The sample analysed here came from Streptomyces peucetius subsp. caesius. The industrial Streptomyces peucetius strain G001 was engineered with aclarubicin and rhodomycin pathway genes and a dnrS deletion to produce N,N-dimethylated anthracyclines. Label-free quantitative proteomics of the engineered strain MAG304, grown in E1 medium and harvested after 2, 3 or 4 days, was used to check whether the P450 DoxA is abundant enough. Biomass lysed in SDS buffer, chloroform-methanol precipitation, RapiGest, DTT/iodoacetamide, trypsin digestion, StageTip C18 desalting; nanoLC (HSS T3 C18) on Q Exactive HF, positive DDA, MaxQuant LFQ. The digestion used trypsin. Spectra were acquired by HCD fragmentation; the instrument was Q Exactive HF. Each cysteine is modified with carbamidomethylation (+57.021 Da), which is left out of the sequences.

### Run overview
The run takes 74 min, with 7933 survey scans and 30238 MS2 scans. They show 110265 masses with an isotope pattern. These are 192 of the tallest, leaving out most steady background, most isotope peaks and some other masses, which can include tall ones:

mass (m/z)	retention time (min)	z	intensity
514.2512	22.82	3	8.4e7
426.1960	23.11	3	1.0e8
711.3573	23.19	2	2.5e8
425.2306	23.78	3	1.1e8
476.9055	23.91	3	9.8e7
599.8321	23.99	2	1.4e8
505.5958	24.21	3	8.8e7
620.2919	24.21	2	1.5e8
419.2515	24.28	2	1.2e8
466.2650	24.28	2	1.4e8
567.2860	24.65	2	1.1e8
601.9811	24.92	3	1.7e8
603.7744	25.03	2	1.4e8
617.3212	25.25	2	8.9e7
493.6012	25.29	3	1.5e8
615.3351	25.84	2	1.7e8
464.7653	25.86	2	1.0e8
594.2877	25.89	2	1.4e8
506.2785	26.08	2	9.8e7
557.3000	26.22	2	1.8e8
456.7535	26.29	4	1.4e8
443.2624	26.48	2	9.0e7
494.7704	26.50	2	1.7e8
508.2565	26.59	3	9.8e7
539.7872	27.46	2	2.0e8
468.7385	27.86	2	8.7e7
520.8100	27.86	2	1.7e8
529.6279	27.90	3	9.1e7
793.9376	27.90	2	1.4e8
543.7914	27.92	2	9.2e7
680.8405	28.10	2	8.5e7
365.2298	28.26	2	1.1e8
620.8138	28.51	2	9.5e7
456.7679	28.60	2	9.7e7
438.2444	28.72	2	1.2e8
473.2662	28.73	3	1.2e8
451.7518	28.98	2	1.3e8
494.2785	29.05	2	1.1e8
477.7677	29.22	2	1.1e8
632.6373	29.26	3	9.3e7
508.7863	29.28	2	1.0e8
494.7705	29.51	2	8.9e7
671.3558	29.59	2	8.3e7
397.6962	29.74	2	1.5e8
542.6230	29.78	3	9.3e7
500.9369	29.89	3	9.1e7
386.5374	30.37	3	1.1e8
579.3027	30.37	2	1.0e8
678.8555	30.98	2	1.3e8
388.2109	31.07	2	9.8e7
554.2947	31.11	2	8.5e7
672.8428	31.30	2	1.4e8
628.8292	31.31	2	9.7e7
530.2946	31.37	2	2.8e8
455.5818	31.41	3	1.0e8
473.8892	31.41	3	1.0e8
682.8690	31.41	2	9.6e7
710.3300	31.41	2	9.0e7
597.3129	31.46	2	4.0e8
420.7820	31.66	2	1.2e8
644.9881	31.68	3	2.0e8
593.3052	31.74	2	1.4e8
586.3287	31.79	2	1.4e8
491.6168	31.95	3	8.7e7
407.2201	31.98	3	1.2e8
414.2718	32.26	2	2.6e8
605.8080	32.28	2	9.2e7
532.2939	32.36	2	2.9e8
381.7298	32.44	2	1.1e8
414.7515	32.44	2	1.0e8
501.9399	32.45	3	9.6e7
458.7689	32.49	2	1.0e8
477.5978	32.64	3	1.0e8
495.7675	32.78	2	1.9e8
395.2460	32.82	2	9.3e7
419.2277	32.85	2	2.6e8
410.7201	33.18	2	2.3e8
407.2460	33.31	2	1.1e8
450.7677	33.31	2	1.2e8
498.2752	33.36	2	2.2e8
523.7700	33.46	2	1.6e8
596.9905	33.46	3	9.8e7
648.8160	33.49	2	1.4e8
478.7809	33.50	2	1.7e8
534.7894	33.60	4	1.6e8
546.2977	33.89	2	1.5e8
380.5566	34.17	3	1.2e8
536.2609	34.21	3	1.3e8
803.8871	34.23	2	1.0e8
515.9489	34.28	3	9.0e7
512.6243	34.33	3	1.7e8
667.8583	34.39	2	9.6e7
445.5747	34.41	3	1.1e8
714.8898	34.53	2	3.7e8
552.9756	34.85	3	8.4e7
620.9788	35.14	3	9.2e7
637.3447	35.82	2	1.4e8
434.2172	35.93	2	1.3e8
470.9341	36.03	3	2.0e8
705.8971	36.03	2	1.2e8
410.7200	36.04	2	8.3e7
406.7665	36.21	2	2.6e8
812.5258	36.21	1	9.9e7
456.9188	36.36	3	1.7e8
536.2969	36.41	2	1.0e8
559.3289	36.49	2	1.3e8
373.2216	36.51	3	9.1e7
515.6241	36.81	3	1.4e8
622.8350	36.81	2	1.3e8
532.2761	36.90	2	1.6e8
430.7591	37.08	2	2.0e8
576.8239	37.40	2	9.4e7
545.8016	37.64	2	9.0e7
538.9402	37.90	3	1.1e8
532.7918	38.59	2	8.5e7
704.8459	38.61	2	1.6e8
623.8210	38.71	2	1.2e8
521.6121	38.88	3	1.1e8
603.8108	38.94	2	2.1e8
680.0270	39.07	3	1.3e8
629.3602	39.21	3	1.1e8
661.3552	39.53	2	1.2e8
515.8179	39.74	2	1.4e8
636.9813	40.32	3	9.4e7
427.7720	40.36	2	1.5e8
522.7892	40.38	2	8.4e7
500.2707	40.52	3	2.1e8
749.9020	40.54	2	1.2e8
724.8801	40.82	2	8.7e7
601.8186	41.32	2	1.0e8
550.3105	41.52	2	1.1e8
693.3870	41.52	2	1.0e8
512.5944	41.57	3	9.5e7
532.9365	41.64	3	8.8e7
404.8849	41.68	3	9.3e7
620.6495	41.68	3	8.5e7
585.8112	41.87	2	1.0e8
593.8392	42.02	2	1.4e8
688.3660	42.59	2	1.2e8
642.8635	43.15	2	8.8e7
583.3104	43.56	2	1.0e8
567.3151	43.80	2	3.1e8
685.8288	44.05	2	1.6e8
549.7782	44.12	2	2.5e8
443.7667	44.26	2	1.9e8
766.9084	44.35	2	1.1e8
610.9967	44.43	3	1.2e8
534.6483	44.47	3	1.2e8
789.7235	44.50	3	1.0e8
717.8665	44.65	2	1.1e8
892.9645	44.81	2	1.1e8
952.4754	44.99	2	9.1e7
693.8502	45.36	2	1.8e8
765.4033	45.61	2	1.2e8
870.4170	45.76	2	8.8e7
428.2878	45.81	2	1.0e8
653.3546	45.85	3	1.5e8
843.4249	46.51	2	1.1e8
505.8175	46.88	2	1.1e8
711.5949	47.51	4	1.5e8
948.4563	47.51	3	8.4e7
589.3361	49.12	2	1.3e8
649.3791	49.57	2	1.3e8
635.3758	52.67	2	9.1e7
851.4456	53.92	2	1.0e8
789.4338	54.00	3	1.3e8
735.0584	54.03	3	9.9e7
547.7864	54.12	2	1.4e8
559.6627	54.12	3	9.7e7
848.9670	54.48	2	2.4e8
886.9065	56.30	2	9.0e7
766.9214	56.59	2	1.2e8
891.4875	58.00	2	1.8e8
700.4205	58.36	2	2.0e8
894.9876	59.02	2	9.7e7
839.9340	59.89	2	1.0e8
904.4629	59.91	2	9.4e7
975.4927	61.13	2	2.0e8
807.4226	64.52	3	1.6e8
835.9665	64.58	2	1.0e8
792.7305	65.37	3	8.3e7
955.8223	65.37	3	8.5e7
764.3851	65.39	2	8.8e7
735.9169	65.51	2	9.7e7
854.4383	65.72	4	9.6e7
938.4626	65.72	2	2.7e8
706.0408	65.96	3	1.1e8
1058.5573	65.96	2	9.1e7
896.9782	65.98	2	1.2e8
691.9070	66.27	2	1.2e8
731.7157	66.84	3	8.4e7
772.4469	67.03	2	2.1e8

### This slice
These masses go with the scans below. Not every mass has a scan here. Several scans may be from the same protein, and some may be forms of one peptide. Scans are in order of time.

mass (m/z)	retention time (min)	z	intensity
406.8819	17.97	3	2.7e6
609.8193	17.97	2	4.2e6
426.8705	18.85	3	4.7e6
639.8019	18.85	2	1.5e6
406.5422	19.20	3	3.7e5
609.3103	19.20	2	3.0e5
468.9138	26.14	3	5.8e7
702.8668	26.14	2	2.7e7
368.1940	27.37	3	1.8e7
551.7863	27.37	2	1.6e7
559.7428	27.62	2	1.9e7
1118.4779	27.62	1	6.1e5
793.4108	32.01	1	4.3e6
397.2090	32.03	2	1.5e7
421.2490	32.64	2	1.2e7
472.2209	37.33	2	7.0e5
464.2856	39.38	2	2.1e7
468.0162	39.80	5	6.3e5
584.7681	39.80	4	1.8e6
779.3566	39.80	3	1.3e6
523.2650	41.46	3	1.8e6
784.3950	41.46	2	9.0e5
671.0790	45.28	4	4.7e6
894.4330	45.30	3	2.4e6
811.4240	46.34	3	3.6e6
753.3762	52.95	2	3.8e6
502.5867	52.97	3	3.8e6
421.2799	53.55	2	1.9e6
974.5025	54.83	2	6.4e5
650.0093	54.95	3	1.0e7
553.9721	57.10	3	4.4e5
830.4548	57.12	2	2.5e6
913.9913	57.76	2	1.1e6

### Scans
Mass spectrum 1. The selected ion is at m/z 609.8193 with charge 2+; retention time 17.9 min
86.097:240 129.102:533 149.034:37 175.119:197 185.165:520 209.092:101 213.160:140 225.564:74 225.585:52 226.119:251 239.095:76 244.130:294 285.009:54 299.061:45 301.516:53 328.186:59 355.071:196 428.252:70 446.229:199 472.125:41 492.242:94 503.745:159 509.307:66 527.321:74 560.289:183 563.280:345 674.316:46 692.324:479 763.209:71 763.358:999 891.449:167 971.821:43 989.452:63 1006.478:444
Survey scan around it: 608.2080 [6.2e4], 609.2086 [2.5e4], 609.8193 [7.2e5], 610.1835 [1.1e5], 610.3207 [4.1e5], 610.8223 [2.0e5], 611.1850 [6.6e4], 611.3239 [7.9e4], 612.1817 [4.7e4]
Peaks accounted for:
86.097: imm L/I
175.119: y1
185.165: a2
213.160: b2
244.130: DK internal
328.186: b3
428.252: LDKA internal
446.229: y8²⁺
492.242: y4
503.745: y9²⁺
509.307: b5-H2O
527.321: b5
560.289: y10²⁺
563.280: y5
674.316: y6-H2O
692.324: y6
763.358: y7
891.449: y8
989.452: y9-NH3
1006.478: y9
Peptide call: VLDKAEATSER [0.99]
Source protein: Xaa-Pro aminopeptidase (OGH68_18235, A0ABY6IHQ5)

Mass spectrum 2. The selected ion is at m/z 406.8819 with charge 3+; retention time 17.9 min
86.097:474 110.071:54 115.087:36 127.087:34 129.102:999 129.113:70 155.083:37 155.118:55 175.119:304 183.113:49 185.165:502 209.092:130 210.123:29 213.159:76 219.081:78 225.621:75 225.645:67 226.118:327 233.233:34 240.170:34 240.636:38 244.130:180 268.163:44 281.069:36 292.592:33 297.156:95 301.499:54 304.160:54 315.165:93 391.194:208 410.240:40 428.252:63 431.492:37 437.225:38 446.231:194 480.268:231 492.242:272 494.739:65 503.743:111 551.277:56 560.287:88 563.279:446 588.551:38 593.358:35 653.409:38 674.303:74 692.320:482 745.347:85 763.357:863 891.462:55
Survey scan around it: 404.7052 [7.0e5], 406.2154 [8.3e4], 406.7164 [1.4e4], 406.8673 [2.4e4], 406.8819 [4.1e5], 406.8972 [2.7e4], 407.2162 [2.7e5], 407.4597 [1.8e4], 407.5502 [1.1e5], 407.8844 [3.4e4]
The same neutral mass as scan 1, at another charge and at about the same time. Shared peaks include that scan's y4, y5, y6, y7, y8, y8²⁺, y9²⁺ and y10²⁺.
Peaks accounted for:
86.097: imm L/I
129.113: imm R
175.119: y1
185.165: a2
213.159: b2
244.130: DK internal
304.160: y2
315.165: DKA internal
391.194: y3
428.252: LDKA internal
437.225: y8-H2O²⁺
446.231: y8²⁺
492.242: y4
494.739: y9-H2O²⁺
503.743: y9²⁺
551.277: y10-H2O²⁺
560.287: y10²⁺
563.279: y5
692.320: y6
745.347: y7-H2O
763.357: y7
891.462: y8
Peptide call: VLDKAEATSER [0.99]
Source protein: Xaa-Pro aminopeptidase (OGH68_18235, A0ABY6IHQ5)

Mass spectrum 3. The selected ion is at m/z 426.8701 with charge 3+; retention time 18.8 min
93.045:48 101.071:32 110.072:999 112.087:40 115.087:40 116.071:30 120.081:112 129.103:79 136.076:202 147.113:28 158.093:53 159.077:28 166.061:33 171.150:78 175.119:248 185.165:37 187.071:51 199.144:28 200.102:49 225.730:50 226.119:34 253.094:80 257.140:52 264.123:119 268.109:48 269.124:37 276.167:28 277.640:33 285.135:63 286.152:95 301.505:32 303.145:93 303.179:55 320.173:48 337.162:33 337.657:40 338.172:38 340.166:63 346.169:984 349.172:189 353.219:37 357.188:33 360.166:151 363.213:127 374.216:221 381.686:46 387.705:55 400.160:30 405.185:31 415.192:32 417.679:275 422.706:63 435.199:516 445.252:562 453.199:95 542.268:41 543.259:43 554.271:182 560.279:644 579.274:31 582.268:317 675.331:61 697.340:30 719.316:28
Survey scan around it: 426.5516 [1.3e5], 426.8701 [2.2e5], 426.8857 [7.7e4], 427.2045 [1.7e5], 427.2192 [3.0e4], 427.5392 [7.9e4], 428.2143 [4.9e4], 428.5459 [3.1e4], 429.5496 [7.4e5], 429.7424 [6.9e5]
Peaks accounted for:
101.071: imm Q
110.072: imm H
112.087: imm R-NH3
120.081: imm F
136.076: imm Y
158.093: y1-NH3
159.077: DA-CO internal
175.119: y1
187.071: DA internal
200.102: AQ internal
253.094: HD internal
257.140: FH-CO internal
285.135: FH internal
286.152: y2-NH3
303.145: b2-NH3
303.179: y2
320.173: b2
340.166: y6-H2O²⁺
349.172: y6²⁺
357.188: y3-NH3
360.166: b5²⁺
374.216: y3
400.160: DFH internal
417.679: b6²⁺
422.706: y7²⁺
435.199: b3
445.252: y4
453.199: b7²⁺
542.268: y5-H2O
543.259: y5-NH3
554.271: a4
560.279: y5
582.268: b4
697.340: y6
719.316: b5
Peptide call: YRDFHDAAQR [0.99]
Source protein: Xaa-Pro aminopeptidase (OGH68_18235, A0ABY6IHQ5)

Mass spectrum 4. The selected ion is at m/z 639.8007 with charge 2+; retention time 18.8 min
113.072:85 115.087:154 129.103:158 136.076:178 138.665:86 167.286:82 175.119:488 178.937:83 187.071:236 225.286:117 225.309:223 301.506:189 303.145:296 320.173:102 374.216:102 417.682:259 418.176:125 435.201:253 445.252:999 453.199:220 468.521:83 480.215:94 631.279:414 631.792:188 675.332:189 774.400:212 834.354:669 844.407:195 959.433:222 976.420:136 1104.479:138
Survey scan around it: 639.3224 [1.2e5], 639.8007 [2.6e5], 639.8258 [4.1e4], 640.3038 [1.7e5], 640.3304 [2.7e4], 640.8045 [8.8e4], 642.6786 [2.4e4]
Same neutral mass as scan 3, at another charge and at about the same time. Recurring here: scan 3's b2, b3, b6²⁺, b7²⁺, y1, y3 and y4.
Peaks accounted for:
136.076: imm Y
175.119: y1
187.071: DA internal
303.145: b2-NH3
320.173: b2
374.216: y3
417.682: b6²⁺
418.176: b3-NH3
435.201: b3
445.252: y4
453.199: b7²⁺
834.354: b6
844.407: y7
959.433: y8
976.420: b8
1104.479: b9
Peptide call: YRDFHDAAQR [0.90]
Source protein: Xaa-Pro aminopeptidase (OGH68_18235, A0ABY6IHQ5)

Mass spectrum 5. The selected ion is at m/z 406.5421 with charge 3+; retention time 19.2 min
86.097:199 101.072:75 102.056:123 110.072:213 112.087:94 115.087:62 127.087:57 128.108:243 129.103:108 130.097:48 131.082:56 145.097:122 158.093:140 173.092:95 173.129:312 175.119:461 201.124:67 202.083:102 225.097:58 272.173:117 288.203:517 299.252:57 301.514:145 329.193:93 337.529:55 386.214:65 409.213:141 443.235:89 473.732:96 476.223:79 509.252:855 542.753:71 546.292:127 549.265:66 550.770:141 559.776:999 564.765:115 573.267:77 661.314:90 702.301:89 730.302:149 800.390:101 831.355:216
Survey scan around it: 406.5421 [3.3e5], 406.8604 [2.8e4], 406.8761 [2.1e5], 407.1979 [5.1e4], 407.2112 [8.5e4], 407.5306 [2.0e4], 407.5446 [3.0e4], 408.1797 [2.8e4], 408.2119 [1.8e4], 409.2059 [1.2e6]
Peaks accounted for:
86.097: imm L/I
102.056: imm E
112.087: imm R-NH3
145.097: TA-CO internal
158.093: y1-NH3
173.092: TA internal
173.129: a2
175.119: y1
201.124: b2
288.203: y2
409.213: y6²⁺
473.732: y7²⁺
509.252: y8²⁺
546.292: y4
550.770: y9-H2O²⁺
559.776: y9²⁺
661.314: y5
800.390: y6-NH3
Peptide call: VTAERDEELR [0.99]
Source protein: Xaa-Pro aminopeptidase (OGH68_18235, A0ABY6IHQ5)

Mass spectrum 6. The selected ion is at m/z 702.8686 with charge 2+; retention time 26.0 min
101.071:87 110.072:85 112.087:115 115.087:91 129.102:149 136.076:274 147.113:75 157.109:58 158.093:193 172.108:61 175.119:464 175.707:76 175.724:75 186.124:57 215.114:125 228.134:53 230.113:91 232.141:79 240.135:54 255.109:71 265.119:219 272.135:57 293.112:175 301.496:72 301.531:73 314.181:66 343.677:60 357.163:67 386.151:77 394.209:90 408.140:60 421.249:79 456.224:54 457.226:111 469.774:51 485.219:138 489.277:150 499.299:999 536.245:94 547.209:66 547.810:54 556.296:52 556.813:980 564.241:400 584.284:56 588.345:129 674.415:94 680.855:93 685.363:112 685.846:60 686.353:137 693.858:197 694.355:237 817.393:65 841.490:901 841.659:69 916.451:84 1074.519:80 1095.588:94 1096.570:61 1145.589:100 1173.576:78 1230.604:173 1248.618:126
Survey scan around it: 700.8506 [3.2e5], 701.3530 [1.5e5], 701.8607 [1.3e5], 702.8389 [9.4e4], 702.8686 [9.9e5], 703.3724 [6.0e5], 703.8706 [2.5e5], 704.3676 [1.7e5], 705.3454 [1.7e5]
Peaks accounted for:
112.087: imm R-NH3
136.076: imm Y
157.109: y1-H2O
158.093: y1-NH3
175.119: y1
215.114: y2-NH3
232.141: y2
265.119: a2
272.135: DR internal
293.112: b2
314.181: y3-NH3
408.140: b3
421.249: y9²⁺
489.277: y5
499.299: y10²⁺
536.245: a4
547.209: b4-NH3
547.810: y11-H2O²⁺
556.813: y11²⁺
564.241: b4
588.345: y6
693.858: precursor-H2O²⁺
694.355: precursor-NH3²⁺
817.393: b7
841.490: y9
916.451: b8
1074.519: b10
1095.588: y11-NH3
1145.589: a11
1173.576: b11
1230.604: b12
Peptide call: YEDRPGVVGTVGR [0.99]

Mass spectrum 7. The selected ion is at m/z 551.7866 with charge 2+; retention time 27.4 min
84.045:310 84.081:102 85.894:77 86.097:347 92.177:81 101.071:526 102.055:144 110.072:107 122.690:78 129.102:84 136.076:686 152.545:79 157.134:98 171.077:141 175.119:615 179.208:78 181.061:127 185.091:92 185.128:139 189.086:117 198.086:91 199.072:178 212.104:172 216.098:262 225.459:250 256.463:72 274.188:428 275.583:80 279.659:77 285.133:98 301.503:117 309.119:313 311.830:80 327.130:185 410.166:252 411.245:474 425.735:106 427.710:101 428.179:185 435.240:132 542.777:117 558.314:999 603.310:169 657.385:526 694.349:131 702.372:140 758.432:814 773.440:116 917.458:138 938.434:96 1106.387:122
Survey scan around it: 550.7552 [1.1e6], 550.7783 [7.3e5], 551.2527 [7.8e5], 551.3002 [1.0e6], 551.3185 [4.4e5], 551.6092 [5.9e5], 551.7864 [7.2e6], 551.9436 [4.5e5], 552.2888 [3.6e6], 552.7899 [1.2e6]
Peaks accounted for:
84.045: imm E-H2O
101.071: imm Q
102.055: a1
110.072: imm H
175.119: y1
189.086: a2
198.086: SQ-H2O internal
199.072: b2-H2O
216.098: SQ internal
274.188: y2
279.659: y4²⁺
285.133: FH internal
327.130: b3-H2O
411.245: y3
428.179: b4-H2O
435.240: y7-NH3²⁺
542.777: precursor-H2O²⁺
558.314: y4
657.385: y5
758.432: y6
Peptide call: ESQTVFHVR [0.99]

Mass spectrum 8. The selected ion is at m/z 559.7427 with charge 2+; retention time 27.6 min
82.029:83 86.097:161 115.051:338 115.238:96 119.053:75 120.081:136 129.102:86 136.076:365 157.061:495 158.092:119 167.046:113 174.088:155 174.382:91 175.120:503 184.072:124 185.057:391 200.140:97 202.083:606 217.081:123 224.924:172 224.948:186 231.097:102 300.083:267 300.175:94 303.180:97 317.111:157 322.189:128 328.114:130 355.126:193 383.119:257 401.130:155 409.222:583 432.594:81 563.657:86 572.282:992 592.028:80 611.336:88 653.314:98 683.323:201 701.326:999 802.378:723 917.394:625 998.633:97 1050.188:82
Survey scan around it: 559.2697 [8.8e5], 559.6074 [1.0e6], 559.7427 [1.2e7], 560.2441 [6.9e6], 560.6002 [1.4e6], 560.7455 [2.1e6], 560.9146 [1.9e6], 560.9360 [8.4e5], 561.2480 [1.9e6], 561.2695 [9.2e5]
Peaks accounted for:
120.081: imm F
136.076: imm Y
158.092: y1-NH3
174.088: a2
175.120: y1
184.072: b2-H2O
185.057: b2-NH3
202.083: b2
217.081: DT internal
231.097: TE internal
300.083: b3-NH3
317.111: b3
322.189: y2
401.130: b4-NH3
409.222: y3
572.282: y4
683.323: y5-H2O
701.326: y5
802.378: y6
917.394: y7
Peptide call: SNDTEYSFR [0.99]
Source protein: Xaa-Pro aminopeptidase (OGH68_18235, A0ABY6IHQ5)

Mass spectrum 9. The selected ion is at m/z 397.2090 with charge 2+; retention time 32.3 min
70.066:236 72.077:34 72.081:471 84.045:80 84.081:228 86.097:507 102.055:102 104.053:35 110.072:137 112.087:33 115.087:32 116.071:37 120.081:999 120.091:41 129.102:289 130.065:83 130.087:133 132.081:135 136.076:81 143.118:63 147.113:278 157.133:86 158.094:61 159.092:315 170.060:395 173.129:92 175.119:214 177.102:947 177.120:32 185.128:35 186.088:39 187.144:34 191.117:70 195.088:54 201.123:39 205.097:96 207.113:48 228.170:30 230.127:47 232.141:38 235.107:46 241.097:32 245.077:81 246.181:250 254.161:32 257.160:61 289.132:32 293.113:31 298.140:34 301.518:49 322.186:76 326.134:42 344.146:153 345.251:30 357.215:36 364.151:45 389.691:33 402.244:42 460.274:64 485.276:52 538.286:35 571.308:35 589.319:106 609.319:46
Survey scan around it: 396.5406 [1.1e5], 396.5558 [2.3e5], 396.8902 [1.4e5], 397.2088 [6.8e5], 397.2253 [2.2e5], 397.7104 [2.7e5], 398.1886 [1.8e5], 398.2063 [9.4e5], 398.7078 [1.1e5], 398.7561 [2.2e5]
Peaks accounted for:
72.081: imm V
84.045: imm E-H2O
84.081: imm K-NH3
102.055: imm E
120.081: imm F
129.102: y1-H2O
130.087: y1-NH3
147.113: y1
177.102: a2
205.097: b2
228.170: y2-H2O
245.077: ED internal
246.181: y2
326.134: EDV-H2O internal
344.146: EDV internal
345.251: y3
460.274: y4
571.308: y5-H2O
589.319: y5
Peptide call: GFEDVVK [0.99]
Source protein: Xaa-Pro aminopeptidase (OGH68_18235, A0ABY6IHQ5)

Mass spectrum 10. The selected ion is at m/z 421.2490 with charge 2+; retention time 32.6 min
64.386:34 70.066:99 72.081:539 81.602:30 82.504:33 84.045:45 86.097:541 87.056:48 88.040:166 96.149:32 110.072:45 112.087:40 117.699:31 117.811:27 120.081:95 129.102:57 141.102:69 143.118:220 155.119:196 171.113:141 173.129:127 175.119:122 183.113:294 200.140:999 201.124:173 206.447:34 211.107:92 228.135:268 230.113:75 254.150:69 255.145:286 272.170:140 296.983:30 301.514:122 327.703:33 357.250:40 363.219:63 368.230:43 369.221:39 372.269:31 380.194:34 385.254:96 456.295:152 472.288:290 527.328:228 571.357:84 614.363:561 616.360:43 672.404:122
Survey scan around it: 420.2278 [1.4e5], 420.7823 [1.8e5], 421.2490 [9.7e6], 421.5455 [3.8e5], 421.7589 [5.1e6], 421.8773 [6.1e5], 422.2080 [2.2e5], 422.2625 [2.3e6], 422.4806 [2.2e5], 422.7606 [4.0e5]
Peaks accounted for:
70.066: imm P
86.097: imm L/I
87.056: a1
112.087: imm R-NH3
173.129: LS-CO internal
175.119: y1
183.113: LS-H2O internal
200.140: a2
201.124: LS internal
211.107: b2-NH3
228.135: b2
230.113: SAA internal
255.145: y2-NH3
272.170: y2
368.230: y3-NH3
385.254: y3
456.295: y4
527.328: y5
614.363: y6
Peptide call: NLSAALPR [0.99]
Source protein: Xaa-Pro aminopeptidase (OGH68_18235, A0ABY6IHQ5)

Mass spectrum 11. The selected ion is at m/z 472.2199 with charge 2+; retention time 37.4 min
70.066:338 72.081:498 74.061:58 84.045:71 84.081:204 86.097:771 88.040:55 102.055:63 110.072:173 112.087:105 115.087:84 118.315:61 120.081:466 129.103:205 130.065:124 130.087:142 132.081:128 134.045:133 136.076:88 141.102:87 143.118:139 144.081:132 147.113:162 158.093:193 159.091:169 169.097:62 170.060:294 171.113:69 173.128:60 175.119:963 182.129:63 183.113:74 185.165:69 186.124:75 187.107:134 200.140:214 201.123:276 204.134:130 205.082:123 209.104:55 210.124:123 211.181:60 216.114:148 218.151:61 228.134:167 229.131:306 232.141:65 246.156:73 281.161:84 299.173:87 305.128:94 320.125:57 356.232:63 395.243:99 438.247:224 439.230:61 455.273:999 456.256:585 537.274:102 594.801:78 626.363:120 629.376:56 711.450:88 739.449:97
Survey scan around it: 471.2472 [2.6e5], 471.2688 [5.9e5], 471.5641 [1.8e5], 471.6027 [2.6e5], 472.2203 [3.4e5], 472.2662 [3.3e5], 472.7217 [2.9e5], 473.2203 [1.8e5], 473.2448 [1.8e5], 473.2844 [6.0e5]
Peaks accounted for: no assignments
Peptide call: no peptide assigned

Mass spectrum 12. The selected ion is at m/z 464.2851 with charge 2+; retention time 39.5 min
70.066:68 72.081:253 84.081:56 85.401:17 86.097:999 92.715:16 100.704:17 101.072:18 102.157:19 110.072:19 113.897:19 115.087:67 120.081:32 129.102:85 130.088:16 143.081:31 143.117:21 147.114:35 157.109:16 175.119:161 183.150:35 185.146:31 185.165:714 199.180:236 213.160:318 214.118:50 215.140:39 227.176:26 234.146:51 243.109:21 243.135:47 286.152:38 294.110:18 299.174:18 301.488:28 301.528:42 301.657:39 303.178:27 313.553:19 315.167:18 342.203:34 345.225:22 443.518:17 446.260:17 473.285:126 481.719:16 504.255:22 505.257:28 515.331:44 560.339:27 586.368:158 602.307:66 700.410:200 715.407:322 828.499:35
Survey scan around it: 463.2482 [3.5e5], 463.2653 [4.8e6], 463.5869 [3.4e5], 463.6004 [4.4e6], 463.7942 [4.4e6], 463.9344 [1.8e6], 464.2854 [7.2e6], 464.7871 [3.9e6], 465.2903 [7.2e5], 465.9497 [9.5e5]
Peaks accounted for:
72.081: imm V
86.097: imm L/I
101.072: imm Q
157.109: y1-H2O
175.119: y1
185.165: a2
213.160: b2
215.140: LE-CO internal
243.135: LE internal
286.152: y2-NH3
299.174: GLQ internal
303.178: y2
342.203: b3
473.285: y4
586.368: y5
715.407: y6
828.499: y7
Peptide call: VLELGLQR [0.50] or VIELGLQR [0.50]
Source protein: Xaa-Pro aminopeptidase (OGH68_18235, A0ABY6IHQ5)

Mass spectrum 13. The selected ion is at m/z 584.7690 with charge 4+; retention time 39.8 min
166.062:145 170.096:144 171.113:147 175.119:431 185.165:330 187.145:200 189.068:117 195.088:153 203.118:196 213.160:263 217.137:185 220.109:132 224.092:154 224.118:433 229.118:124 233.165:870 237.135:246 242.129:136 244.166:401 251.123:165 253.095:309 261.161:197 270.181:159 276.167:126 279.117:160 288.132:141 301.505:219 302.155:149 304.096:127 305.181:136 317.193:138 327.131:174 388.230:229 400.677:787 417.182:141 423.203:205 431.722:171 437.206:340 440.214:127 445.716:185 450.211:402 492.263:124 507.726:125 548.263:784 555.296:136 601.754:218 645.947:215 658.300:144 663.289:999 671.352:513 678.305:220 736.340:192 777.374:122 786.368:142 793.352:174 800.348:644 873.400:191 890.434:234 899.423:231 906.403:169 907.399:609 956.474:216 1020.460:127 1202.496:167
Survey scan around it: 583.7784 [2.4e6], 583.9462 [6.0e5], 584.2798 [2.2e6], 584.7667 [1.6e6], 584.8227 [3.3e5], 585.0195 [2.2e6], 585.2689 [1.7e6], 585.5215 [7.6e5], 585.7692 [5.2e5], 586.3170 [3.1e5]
Peaks accounted for:
175.119: y1
288.132: b2
302.155: MLG internal
304.096: GMD internal
317.193: y3
388.230: y4
400.677: y7²⁺
417.182: LGMD internal
445.716: b8²⁺
450.211: y8²⁺
507.726: y9²⁺
548.263: y5
601.754: y11²⁺
645.947: y18³⁺
658.300: y12²⁺
663.289: y6
800.348: y7
890.434: b8
899.423: y8
1202.496: y11
Peptide call: WTLHGTGHMLGMDVHDCAAAR [0.99]
Source protein: Xaa-Pro aminopeptidase (OGH68_18235, A0ABY6IHQ5)

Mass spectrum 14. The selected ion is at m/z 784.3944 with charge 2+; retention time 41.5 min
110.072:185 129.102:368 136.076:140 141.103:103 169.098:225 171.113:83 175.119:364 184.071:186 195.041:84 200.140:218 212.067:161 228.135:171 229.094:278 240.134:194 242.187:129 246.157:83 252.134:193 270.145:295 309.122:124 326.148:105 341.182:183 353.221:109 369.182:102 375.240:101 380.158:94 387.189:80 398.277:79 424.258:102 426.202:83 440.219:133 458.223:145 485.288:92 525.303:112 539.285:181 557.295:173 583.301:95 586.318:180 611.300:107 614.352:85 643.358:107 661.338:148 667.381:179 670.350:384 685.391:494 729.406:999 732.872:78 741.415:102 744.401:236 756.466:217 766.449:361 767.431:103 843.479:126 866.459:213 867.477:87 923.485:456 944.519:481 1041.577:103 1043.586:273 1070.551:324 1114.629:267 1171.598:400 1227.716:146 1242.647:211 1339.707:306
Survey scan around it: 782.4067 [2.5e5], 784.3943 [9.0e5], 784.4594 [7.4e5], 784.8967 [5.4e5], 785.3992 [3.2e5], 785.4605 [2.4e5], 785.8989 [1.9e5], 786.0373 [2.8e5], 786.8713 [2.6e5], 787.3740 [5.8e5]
Peaks accounted for:
110.072: imm H
175.119: y1
212.067: b2-NH3
229.094: b2
252.134: PAT-H2O internal
270.145: PAT internal
309.122: b3-NH3
326.148: b3
375.240: y3
380.158: b4-NH3
614.352: y5-H2O
661.338: y12-H2O²⁺
670.350: y12²⁺
729.406: y6
866.459: y7
923.485: y8
1070.551: y9
1171.598: y10
1242.647: y11
1339.707: y12
Peptide call: NNPATFGHPAWSLR [0.99]
Source protein: DUF962 domain-containing protein (OGH68_05680, A0ABY6I1Z6)

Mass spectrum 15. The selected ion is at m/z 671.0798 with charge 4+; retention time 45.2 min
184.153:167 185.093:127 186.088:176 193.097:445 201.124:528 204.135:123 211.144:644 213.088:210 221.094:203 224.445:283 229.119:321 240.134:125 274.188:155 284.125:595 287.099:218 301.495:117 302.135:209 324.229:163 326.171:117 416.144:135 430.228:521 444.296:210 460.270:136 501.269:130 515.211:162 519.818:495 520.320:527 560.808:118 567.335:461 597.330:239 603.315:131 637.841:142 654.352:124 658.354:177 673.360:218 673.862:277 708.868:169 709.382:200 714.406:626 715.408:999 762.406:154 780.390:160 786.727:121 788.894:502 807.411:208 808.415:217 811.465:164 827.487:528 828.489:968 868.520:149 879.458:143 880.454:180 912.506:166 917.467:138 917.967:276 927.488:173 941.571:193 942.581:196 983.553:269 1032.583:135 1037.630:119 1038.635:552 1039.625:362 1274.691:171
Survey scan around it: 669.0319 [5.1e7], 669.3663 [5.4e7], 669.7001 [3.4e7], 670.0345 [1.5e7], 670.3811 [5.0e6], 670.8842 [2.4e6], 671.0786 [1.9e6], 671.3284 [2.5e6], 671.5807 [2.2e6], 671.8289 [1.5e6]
Peaks accounted for:
201.124: a2
229.119: b2
274.188: y2
287.099: GND internal
416.144: EGND internal
460.270: y3
515.211: b5
560.808: y9²⁺
597.330: y4
637.841: y11²⁺
673.360: y12²⁺
673.862: y12²⁺ M+1
708.868: y13²⁺
780.390: y14-NH3²⁺
788.894: y14²⁺
811.465: y6
880.454: y16-NH3²⁺
912.506: y7
917.467: y17²⁺
917.967: y17²⁺ M+1
983.553: y8
1274.691: y11
Peptide call: VEGNDIGYGSICAAGPHATTLHWVR [0.99]
Source protein: Xaa-Pro aminopeptidase (OGH68_18235, A0ABY6IHQ5)
Likely also present: VSDPIIFGHVVR (2+), giving b3 302.135, y5 567.335, y6 714.406, y7 827.487, y9 1037.630

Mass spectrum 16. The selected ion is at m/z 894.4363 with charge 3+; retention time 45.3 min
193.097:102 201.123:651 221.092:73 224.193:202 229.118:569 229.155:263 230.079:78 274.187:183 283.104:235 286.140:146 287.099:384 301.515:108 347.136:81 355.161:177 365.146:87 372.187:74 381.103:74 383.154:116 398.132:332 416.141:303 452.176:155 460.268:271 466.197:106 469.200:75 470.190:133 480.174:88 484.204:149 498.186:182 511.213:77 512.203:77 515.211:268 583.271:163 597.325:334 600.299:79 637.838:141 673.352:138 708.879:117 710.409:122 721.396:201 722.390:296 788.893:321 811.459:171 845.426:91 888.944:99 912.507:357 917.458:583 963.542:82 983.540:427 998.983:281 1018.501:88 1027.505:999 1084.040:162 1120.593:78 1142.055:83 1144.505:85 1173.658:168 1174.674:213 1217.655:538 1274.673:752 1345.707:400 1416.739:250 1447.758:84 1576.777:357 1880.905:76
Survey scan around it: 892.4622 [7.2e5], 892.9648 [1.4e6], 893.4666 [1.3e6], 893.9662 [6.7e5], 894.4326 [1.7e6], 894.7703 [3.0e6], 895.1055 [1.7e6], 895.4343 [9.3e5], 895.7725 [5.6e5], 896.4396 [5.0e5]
The same neutral mass as scan 15, in a different charge state and at about the same time. Shared peaks include that scan's y7, y8, y11, y11²⁺, y12²⁺, y13²⁺, y14²⁺ and y17²⁺.
Peaks accounted for:
193.097: GY-CO internal
201.123: a2
221.092: GY internal
229.118: b2
230.079: ND internal
274.187: y2
286.140: b3
287.099: GND internal
365.146: GYGS internal
383.154: b4-NH3
416.141: EGND internal
460.268: y3
498.186: b5-NH3
515.211: b5
597.325: y4
637.838: y11²⁺
673.352: y12²⁺
708.879: y13²⁺
710.409: y5
788.893: y14²⁺
811.459: y6
845.426: y15²⁺
888.944: y16²⁺
912.507: y7
917.458: y17²⁺
983.540: y8
998.983: y18²⁺
1018.501: y19-H2O²⁺
1027.505: y19²⁺
1084.040: y20²⁺
1120.593: y9
1217.655: y10
1274.673: y11
1345.707: y12
1416.739: y13
1576.777: y14
Peptide call: VEGNDIGYGSICAAGPHATTLHWVR [0.99]
Source protein: Xaa-Pro aminopeptidase (OGH68_18235, A0ABY6IHQ5)

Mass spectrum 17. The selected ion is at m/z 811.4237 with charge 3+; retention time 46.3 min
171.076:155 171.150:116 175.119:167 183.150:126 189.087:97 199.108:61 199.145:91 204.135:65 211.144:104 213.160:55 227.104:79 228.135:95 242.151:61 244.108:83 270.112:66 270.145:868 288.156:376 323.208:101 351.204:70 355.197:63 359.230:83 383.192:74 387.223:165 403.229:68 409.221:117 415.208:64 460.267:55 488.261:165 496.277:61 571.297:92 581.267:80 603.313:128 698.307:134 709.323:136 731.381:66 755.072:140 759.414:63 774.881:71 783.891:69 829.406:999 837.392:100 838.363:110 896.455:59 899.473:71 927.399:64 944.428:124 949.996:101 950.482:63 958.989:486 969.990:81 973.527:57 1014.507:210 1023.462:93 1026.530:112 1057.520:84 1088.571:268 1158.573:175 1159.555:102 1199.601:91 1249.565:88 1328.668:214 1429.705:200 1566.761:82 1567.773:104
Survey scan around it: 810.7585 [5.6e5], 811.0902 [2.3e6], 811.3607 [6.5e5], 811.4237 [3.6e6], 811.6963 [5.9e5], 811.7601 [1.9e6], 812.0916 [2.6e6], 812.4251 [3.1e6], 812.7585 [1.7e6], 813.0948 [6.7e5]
Peaks accounted for:
171.076: b2-H2O
171.150: VV-CO internal
175.119: y1
189.087: b2
199.108: PE-CO internal
199.145: VV internal
227.104: PE internal
228.135: VQ internal
270.145: b3-H2O
288.156: b3
351.204: PGPV internal
359.230: a4
387.223: b4
403.229: y3
409.221: HTGL internal
415.208: y7²⁺
488.261: PGPVH internal
603.313: y5
774.881: y14-H2O²⁺
783.891: y14²⁺
829.406: y7
927.399: y8-NH3
944.428: y8
949.996: y18-H2O²⁺
950.482: b19²⁺
958.989: y18²⁺
1014.507: y19-NH3²⁺
1057.520: y9
1158.573: y10
1328.668: y12
1429.705: y13
1566.761: y14
1567.773: y14 M+1
Peptide call: STVVQPGPVHTGLTLDPEAEVER isolated at M+1 [0.99]
Source protein: DUF3037 domain-containing protein (OGH68_05395, A0ABY6I1V1)

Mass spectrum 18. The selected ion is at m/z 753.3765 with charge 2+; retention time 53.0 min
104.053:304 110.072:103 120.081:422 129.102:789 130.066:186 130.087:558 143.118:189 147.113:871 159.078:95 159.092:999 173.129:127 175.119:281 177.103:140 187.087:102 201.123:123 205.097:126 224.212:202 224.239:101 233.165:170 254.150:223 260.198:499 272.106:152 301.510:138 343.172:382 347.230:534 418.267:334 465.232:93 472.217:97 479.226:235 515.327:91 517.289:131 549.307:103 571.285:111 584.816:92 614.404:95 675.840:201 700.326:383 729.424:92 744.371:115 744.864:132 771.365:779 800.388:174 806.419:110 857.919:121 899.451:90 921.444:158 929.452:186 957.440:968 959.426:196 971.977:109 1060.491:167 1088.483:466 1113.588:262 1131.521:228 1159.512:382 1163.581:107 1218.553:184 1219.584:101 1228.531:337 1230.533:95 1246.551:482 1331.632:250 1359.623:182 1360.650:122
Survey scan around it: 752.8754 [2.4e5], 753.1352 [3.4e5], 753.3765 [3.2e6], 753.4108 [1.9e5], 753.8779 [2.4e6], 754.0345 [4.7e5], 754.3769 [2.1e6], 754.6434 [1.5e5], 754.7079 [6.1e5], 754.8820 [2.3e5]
Peaks accounted for:
104.053: imm M
129.102: y1-H2O
130.087: y1-NH3
147.113: y1
159.078: AS internal
159.092: imm W
173.129: SL-CO internal
201.123: SL internal
260.198: y2
343.172: b3
347.230: y3
418.267: y4
472.217: b4
479.226: b8²⁺
549.307: y5
571.285: b5
700.326: b6
744.371: precursor-H2O²⁺
744.864: precursor-NH3²⁺
771.365: b7
806.419: y7
929.452: a8
957.440: b8
1060.491: a9
1088.483: b9
1131.521: a10
1159.512: b10
1163.581: y10
1218.553: a11
1228.531: b11-H2O
1246.551: b11
1331.632: y12-H2O
1359.623: b12
Peptide call: RADEVEAWMASLK [0.99]
Source protein: Xaa-Pro aminopeptidase (OGH68_18235, A0ABY6IHQ5)

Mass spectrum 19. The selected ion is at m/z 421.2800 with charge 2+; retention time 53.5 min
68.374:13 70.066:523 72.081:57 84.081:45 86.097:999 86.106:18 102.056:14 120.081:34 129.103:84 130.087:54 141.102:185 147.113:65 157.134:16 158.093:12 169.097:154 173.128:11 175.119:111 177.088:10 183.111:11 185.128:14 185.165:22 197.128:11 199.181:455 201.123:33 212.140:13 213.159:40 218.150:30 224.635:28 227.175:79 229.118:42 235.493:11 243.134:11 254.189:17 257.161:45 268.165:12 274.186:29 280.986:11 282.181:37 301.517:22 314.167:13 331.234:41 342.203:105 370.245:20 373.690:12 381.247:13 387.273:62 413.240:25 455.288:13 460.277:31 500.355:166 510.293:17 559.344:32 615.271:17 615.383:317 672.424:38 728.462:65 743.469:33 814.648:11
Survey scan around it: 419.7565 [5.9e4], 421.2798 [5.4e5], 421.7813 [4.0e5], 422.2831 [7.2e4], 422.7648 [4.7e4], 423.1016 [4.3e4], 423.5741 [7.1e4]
Peaks accounted for:
72.081: imm V
86.097: imm L/I
158.093: y1-NH3
175.119: y1
185.165: LV-CO internal
199.181: a2
201.123: LD-CO internal
213.159: LV internal
227.175: b2
229.118: LD internal
257.161: y2-NH3
274.186: y2
342.203: b3
370.245: y3-NH3
387.273: y3
455.288: b4
500.355: y4
615.383: y5
728.462: y6
Peptide call: LLDLLVR [0.95]
Source protein: DUF3037 domain-containing protein (OGH68_05395, A0ABY6I1V1)

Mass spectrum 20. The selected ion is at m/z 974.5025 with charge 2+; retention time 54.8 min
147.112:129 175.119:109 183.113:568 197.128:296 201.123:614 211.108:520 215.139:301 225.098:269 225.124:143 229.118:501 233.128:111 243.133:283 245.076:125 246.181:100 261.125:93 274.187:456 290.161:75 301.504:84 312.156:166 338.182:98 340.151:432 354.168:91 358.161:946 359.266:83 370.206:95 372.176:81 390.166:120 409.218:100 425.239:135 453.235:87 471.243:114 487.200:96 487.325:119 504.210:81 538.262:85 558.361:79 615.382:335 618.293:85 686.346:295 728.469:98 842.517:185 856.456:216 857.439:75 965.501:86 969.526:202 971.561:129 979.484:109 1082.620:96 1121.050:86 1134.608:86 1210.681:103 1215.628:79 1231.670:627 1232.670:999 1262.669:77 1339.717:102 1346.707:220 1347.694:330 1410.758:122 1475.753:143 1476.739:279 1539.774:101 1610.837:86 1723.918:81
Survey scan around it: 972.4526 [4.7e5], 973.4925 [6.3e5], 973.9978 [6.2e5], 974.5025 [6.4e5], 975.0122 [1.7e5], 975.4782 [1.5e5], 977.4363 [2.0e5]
Peaks accounted for:
175.119: y1
225.098: b2
274.187: y2
338.182: b3
409.218: b4
538.262: b5
686.346: y6
856.456: y8
965.501: precursor-H2O²⁺
979.484: b9
1082.620: y10
1210.681: y11
1262.669: b12
1339.717: y12
1410.758: y13
1610.837: y15
1723.918: y16
Peptide call: HSLAEAEQLLGLPAEDVR [0.65] or HSLAEAEQLLGIPAEDVR [0.25]
Source protein: Xaa-Pro aminopeptidase (OGH68_18235, A0ABY6IHQ5)

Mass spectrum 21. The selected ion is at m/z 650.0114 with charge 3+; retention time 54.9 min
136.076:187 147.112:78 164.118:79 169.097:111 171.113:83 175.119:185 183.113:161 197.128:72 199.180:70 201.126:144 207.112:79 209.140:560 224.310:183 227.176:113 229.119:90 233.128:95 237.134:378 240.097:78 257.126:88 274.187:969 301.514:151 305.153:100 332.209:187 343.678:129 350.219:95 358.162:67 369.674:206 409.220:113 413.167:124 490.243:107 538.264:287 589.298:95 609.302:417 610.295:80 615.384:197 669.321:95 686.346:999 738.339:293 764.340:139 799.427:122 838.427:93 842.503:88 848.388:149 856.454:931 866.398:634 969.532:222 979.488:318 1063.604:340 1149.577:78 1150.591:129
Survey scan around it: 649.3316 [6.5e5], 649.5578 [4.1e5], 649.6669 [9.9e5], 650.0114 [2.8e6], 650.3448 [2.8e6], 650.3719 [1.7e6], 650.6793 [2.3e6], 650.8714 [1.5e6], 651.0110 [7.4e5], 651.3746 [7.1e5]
Peaks accounted for:
169.097: PA internal
171.113: LG internal
175.119: y1
199.180: LL-CO internal
227.176: LL internal
274.187: y2
305.153: b6²⁺
343.678: y6²⁺
369.674: b7²⁺
409.220: b4
413.167: PAED internal
490.243: b9²⁺
538.264: b5
589.298: y5
609.302: b6
669.321: y6-NH3
686.346: y6
738.339: b7
799.427: y7
838.427: y8-H2O
848.388: b8-H2O
856.454: y8
866.398: b8
969.532: y9
979.488: b9
1149.577: b11
Peptide call: HSLAEAEQLLGIPAEDVR [0.50] or HSLAEAEQLLGLPAEDVR [0.50]
Source protein: Xaa-Pro aminopeptidase (OGH68_18235, A0ABY6IHQ5)

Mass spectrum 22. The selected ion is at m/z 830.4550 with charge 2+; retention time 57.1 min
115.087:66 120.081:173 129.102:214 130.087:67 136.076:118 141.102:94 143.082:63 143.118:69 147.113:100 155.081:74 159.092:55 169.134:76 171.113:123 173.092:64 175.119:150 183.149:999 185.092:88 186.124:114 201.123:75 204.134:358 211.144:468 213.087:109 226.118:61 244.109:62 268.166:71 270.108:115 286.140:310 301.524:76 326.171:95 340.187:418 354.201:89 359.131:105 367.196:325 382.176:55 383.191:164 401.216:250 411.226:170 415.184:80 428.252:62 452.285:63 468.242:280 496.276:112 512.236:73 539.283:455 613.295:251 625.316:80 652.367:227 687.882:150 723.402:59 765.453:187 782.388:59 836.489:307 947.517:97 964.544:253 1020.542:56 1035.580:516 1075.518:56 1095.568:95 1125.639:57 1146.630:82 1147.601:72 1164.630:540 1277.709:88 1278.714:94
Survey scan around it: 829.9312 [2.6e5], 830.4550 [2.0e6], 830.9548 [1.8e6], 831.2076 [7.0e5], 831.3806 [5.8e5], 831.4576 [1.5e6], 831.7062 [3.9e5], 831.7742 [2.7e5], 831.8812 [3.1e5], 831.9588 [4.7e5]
Peaks accounted for:
129.102: y1-H2O
130.087: y1-NH3
136.076: imm Y
143.118: a2
147.113: y1
155.081: AT-H2O internal
171.113: b2
173.092: AT internal
183.149: PI-CO internal
185.092: DP-CO internal
186.124: y2-H2O
204.134: y2
211.144: PI internal
213.087: DP internal
270.108: GDP internal
286.140: b3
326.171: DPI internal
340.187: PIE internal
367.196: y3
383.191: b4
411.226: PIEA internal
468.242: y4
496.276: b5
539.283: y5
625.316: b6
652.367: y6
687.882: y13²⁺
765.453: y7
836.489: y8
947.517: y9-NH3
964.544: y9
1035.580: y10
1146.630: y11-H2O
1147.601: y11-NH3
1164.630: y11
1277.709: y12
1278.714: y12 M+1
Peptide call: LGDPIEAQALLATYGK [0.99]

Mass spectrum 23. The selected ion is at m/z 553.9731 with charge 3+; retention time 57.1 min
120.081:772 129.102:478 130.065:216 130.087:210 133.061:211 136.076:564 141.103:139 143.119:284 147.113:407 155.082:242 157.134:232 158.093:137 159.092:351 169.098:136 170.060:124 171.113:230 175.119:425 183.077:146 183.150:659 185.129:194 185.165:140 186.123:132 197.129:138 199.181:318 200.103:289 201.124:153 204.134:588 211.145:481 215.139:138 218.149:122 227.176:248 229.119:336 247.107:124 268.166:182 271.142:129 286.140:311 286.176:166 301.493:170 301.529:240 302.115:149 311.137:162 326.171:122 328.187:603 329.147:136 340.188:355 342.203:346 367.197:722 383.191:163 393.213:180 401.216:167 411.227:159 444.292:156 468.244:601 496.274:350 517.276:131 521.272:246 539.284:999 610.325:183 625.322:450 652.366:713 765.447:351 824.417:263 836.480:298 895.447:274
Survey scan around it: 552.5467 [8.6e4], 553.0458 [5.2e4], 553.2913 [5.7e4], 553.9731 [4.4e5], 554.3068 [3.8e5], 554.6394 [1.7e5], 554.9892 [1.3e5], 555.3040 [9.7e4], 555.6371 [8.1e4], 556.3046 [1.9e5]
Same neutral mass as scan 22, at another charge and at about the same time. The peaks in common include that scan's y1, y2, y3, y4, y5, y6, y7 and y8.
Peaks accounted for:
129.102: y1-H2O
130.087: y1-NH3
136.076: imm Y
143.119: a2
147.113: y1
157.134: AL-CO internal
171.113: b2
183.150: PI-CO internal
185.129: AL internal
186.123: y2-H2O
199.181: LL-CO internal
200.103: AQ internal
204.134: y2
211.145: PI internal
227.176: LL internal
268.166: LAT-H2O internal
271.142: AQA internal
286.140: b3
286.176: LAT internal
311.137: EAQ-H2O internal
326.171: DPI internal
329.147: EAQ internal
340.188: PIE internal
367.197: y3
383.191: b4
411.227: PIEA internal
468.244: y4
496.274: b5
521.272: y5-H2O
539.284: y5
625.322: b6
652.366: y6
765.447: y7
824.417: b8
836.480: y8
895.447: b9
Peptide call: LGDPIEAQALLATYGK [0.99]

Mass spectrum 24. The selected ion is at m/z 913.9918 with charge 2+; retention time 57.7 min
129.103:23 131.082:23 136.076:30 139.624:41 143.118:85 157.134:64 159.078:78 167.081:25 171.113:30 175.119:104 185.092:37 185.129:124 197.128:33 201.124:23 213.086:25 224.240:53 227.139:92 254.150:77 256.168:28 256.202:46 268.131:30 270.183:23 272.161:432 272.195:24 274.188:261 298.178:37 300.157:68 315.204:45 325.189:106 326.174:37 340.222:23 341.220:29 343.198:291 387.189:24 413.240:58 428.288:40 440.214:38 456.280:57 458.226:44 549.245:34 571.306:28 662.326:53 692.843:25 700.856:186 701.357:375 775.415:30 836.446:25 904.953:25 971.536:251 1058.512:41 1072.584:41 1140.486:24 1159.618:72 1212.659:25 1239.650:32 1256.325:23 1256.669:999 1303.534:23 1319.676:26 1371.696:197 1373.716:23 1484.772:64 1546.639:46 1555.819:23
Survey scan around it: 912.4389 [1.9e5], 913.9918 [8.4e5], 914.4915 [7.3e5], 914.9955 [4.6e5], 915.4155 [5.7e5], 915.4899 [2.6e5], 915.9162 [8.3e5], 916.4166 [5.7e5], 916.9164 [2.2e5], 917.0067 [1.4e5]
Peaks accounted for:
131.082: a2
157.134: AL-CO internal
159.078: b2
167.081: PS-H2O internal
175.119: y1
185.092: PS internal
185.129: AL internal
197.128: PV internal
213.086: DP internal
254.150: b3-H2O
256.168: ALA internal
272.161: b3
274.188: y2
298.178: TPV internal
300.157: ALD internal
315.204: a4
325.189: b4-H2O
326.174: LDP internal
343.198: b4
413.240: LALD internal
428.288: a5
456.280: b5
549.245: y4
571.306: b6
662.326: y5
775.415: y6
971.536: y8
1072.584: y9
1159.618: y10
1239.650: y11-NH3
1256.669: y11
1371.696: y12
1484.772: y13
1555.819: y14
Peptide call: SALALDPSTPVILCDVR [0.99]

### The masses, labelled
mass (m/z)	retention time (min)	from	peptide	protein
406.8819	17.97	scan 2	VLDKAEATSER	Xaa-Pro aminopeptidase (A0ABY6IHQ5)
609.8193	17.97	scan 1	VLDKAEATSER	Xaa-Pro aminopeptidase (A0ABY6IHQ5)
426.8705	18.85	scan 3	YRDFHDAAQR	Xaa-Pro aminopeptidase (A0ABY6IHQ5)
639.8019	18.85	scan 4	YRDFHDAAQR	Xaa-Pro aminopeptidase (A0ABY6IHQ5)
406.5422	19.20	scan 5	VTAERDEELR	Xaa-Pro aminopeptidase (A0ABY6IHQ5)
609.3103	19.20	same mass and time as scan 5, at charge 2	VTAERDEELR	Xaa-Pro aminopeptidase (A0ABY6IHQ5)
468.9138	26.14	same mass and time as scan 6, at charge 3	YEDRPGVVGTVGR	-
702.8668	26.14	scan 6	YEDRPGVVGTVGR	-
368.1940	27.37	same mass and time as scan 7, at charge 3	ESQTVFHVR	-
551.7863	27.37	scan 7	ESQTVFHVR	-
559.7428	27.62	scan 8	SNDTEYSFR	Xaa-Pro aminopeptidase (A0ABY6IHQ5)
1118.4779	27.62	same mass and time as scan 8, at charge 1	SNDTEYSFR	Xaa-Pro aminopeptidase (A0ABY6IHQ5)
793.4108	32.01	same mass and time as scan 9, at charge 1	GFEDVVK	Xaa-Pro aminopeptidase (A0ABY6IHQ5)
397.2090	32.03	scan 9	GFEDVVK	Xaa-Pro aminopeptidase (A0ABY6IHQ5)
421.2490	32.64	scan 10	NLSAALPR	Xaa-Pro aminopeptidase (A0ABY6IHQ5)
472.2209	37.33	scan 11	no label	-
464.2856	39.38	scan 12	VLELGLQR (I or L uncertain)	Xaa-Pro aminopeptidase (A0ABY6IHQ5)
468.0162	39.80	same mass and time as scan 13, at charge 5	WTLHGTGHMLGMDVHDCAAAR	Xaa-Pro aminopeptidase (A0ABY6IHQ5)
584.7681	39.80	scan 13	WTLHGTGHMLGMDVHDCAAAR	Xaa-Pro aminopeptidase (A0ABY6IHQ5)
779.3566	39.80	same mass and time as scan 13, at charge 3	WTLHGTGHMLGMDVHDCAAAR	Xaa-Pro aminopeptidase (A0ABY6IHQ5)
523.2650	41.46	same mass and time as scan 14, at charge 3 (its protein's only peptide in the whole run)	NNPATFGHPAWSLR	DUF962 domain-containing protein (A0ABY6I1Z6) (rests on one peptide)
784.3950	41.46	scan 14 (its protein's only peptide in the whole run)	NNPATFGHPAWSLR	DUF962 domain-containing protein (A0ABY6I1Z6) (rests on one peptide)
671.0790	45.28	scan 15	VEGNDIGYGSICAAGPHATTLHWVR	Xaa-Pro aminopeptidase (A0ABY6IHQ5)
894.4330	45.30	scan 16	VEGNDIGYGSICAAGPHATTLHWVR	Xaa-Pro aminopeptidase (A0ABY6IHQ5)
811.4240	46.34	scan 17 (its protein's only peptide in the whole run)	STVVQPGPVHTGLTLDPEAEVER isolated at M+1	DUF3037 domain-containing protein (A0ABY6I1V1) (rests on one peptide)
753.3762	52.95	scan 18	RADEVEAWMASLK	Xaa-Pro aminopeptidase (A0ABY6IHQ5)
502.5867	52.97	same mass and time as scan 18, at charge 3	RADEVEAWMASLK	Xaa-Pro aminopeptidase (A0ABY6IHQ5)
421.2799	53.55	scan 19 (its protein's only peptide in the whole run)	LLDLLVR	DUF3037 domain-containing protein (A0ABY6I1V1) (rests on one peptide)
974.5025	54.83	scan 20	HSLAEAEQLLGLPAEDVR (I or L uncertain)	Xaa-Pro aminopeptidase (A0ABY6IHQ5)
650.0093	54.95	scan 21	HSLAEAEQLLGIPAEDVR (I or L uncertain)	Xaa-Pro aminopeptidase (A0ABY6IHQ5)
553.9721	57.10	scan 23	LGDPIEAQALLATYGK	-
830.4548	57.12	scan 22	LGDPIEAQALLATYGK	-
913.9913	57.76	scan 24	SALALDPSTPVILCDVR	-

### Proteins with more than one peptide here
- Scans 1, 2, 3, 4, 5, 8, 9, 10, 12, 13, 15, 16, 18, 20 and 21: 12 peptides of Xaa-Pro aminopeptidase (OGH68_18235, A0ABY6IHQ5). These scans cover residues 82-90, 148-165, 196-205, 233-250, 262-286, 351-360, 379-386, 388-408 and 462-482 of its 485 residues.
- Scans 17 and 19: 2 peptides of DUF3037 domain-containing protein (OGH68_05395, A0ABY6I1V1). These scans cover residues 98-127 of its 127 residues.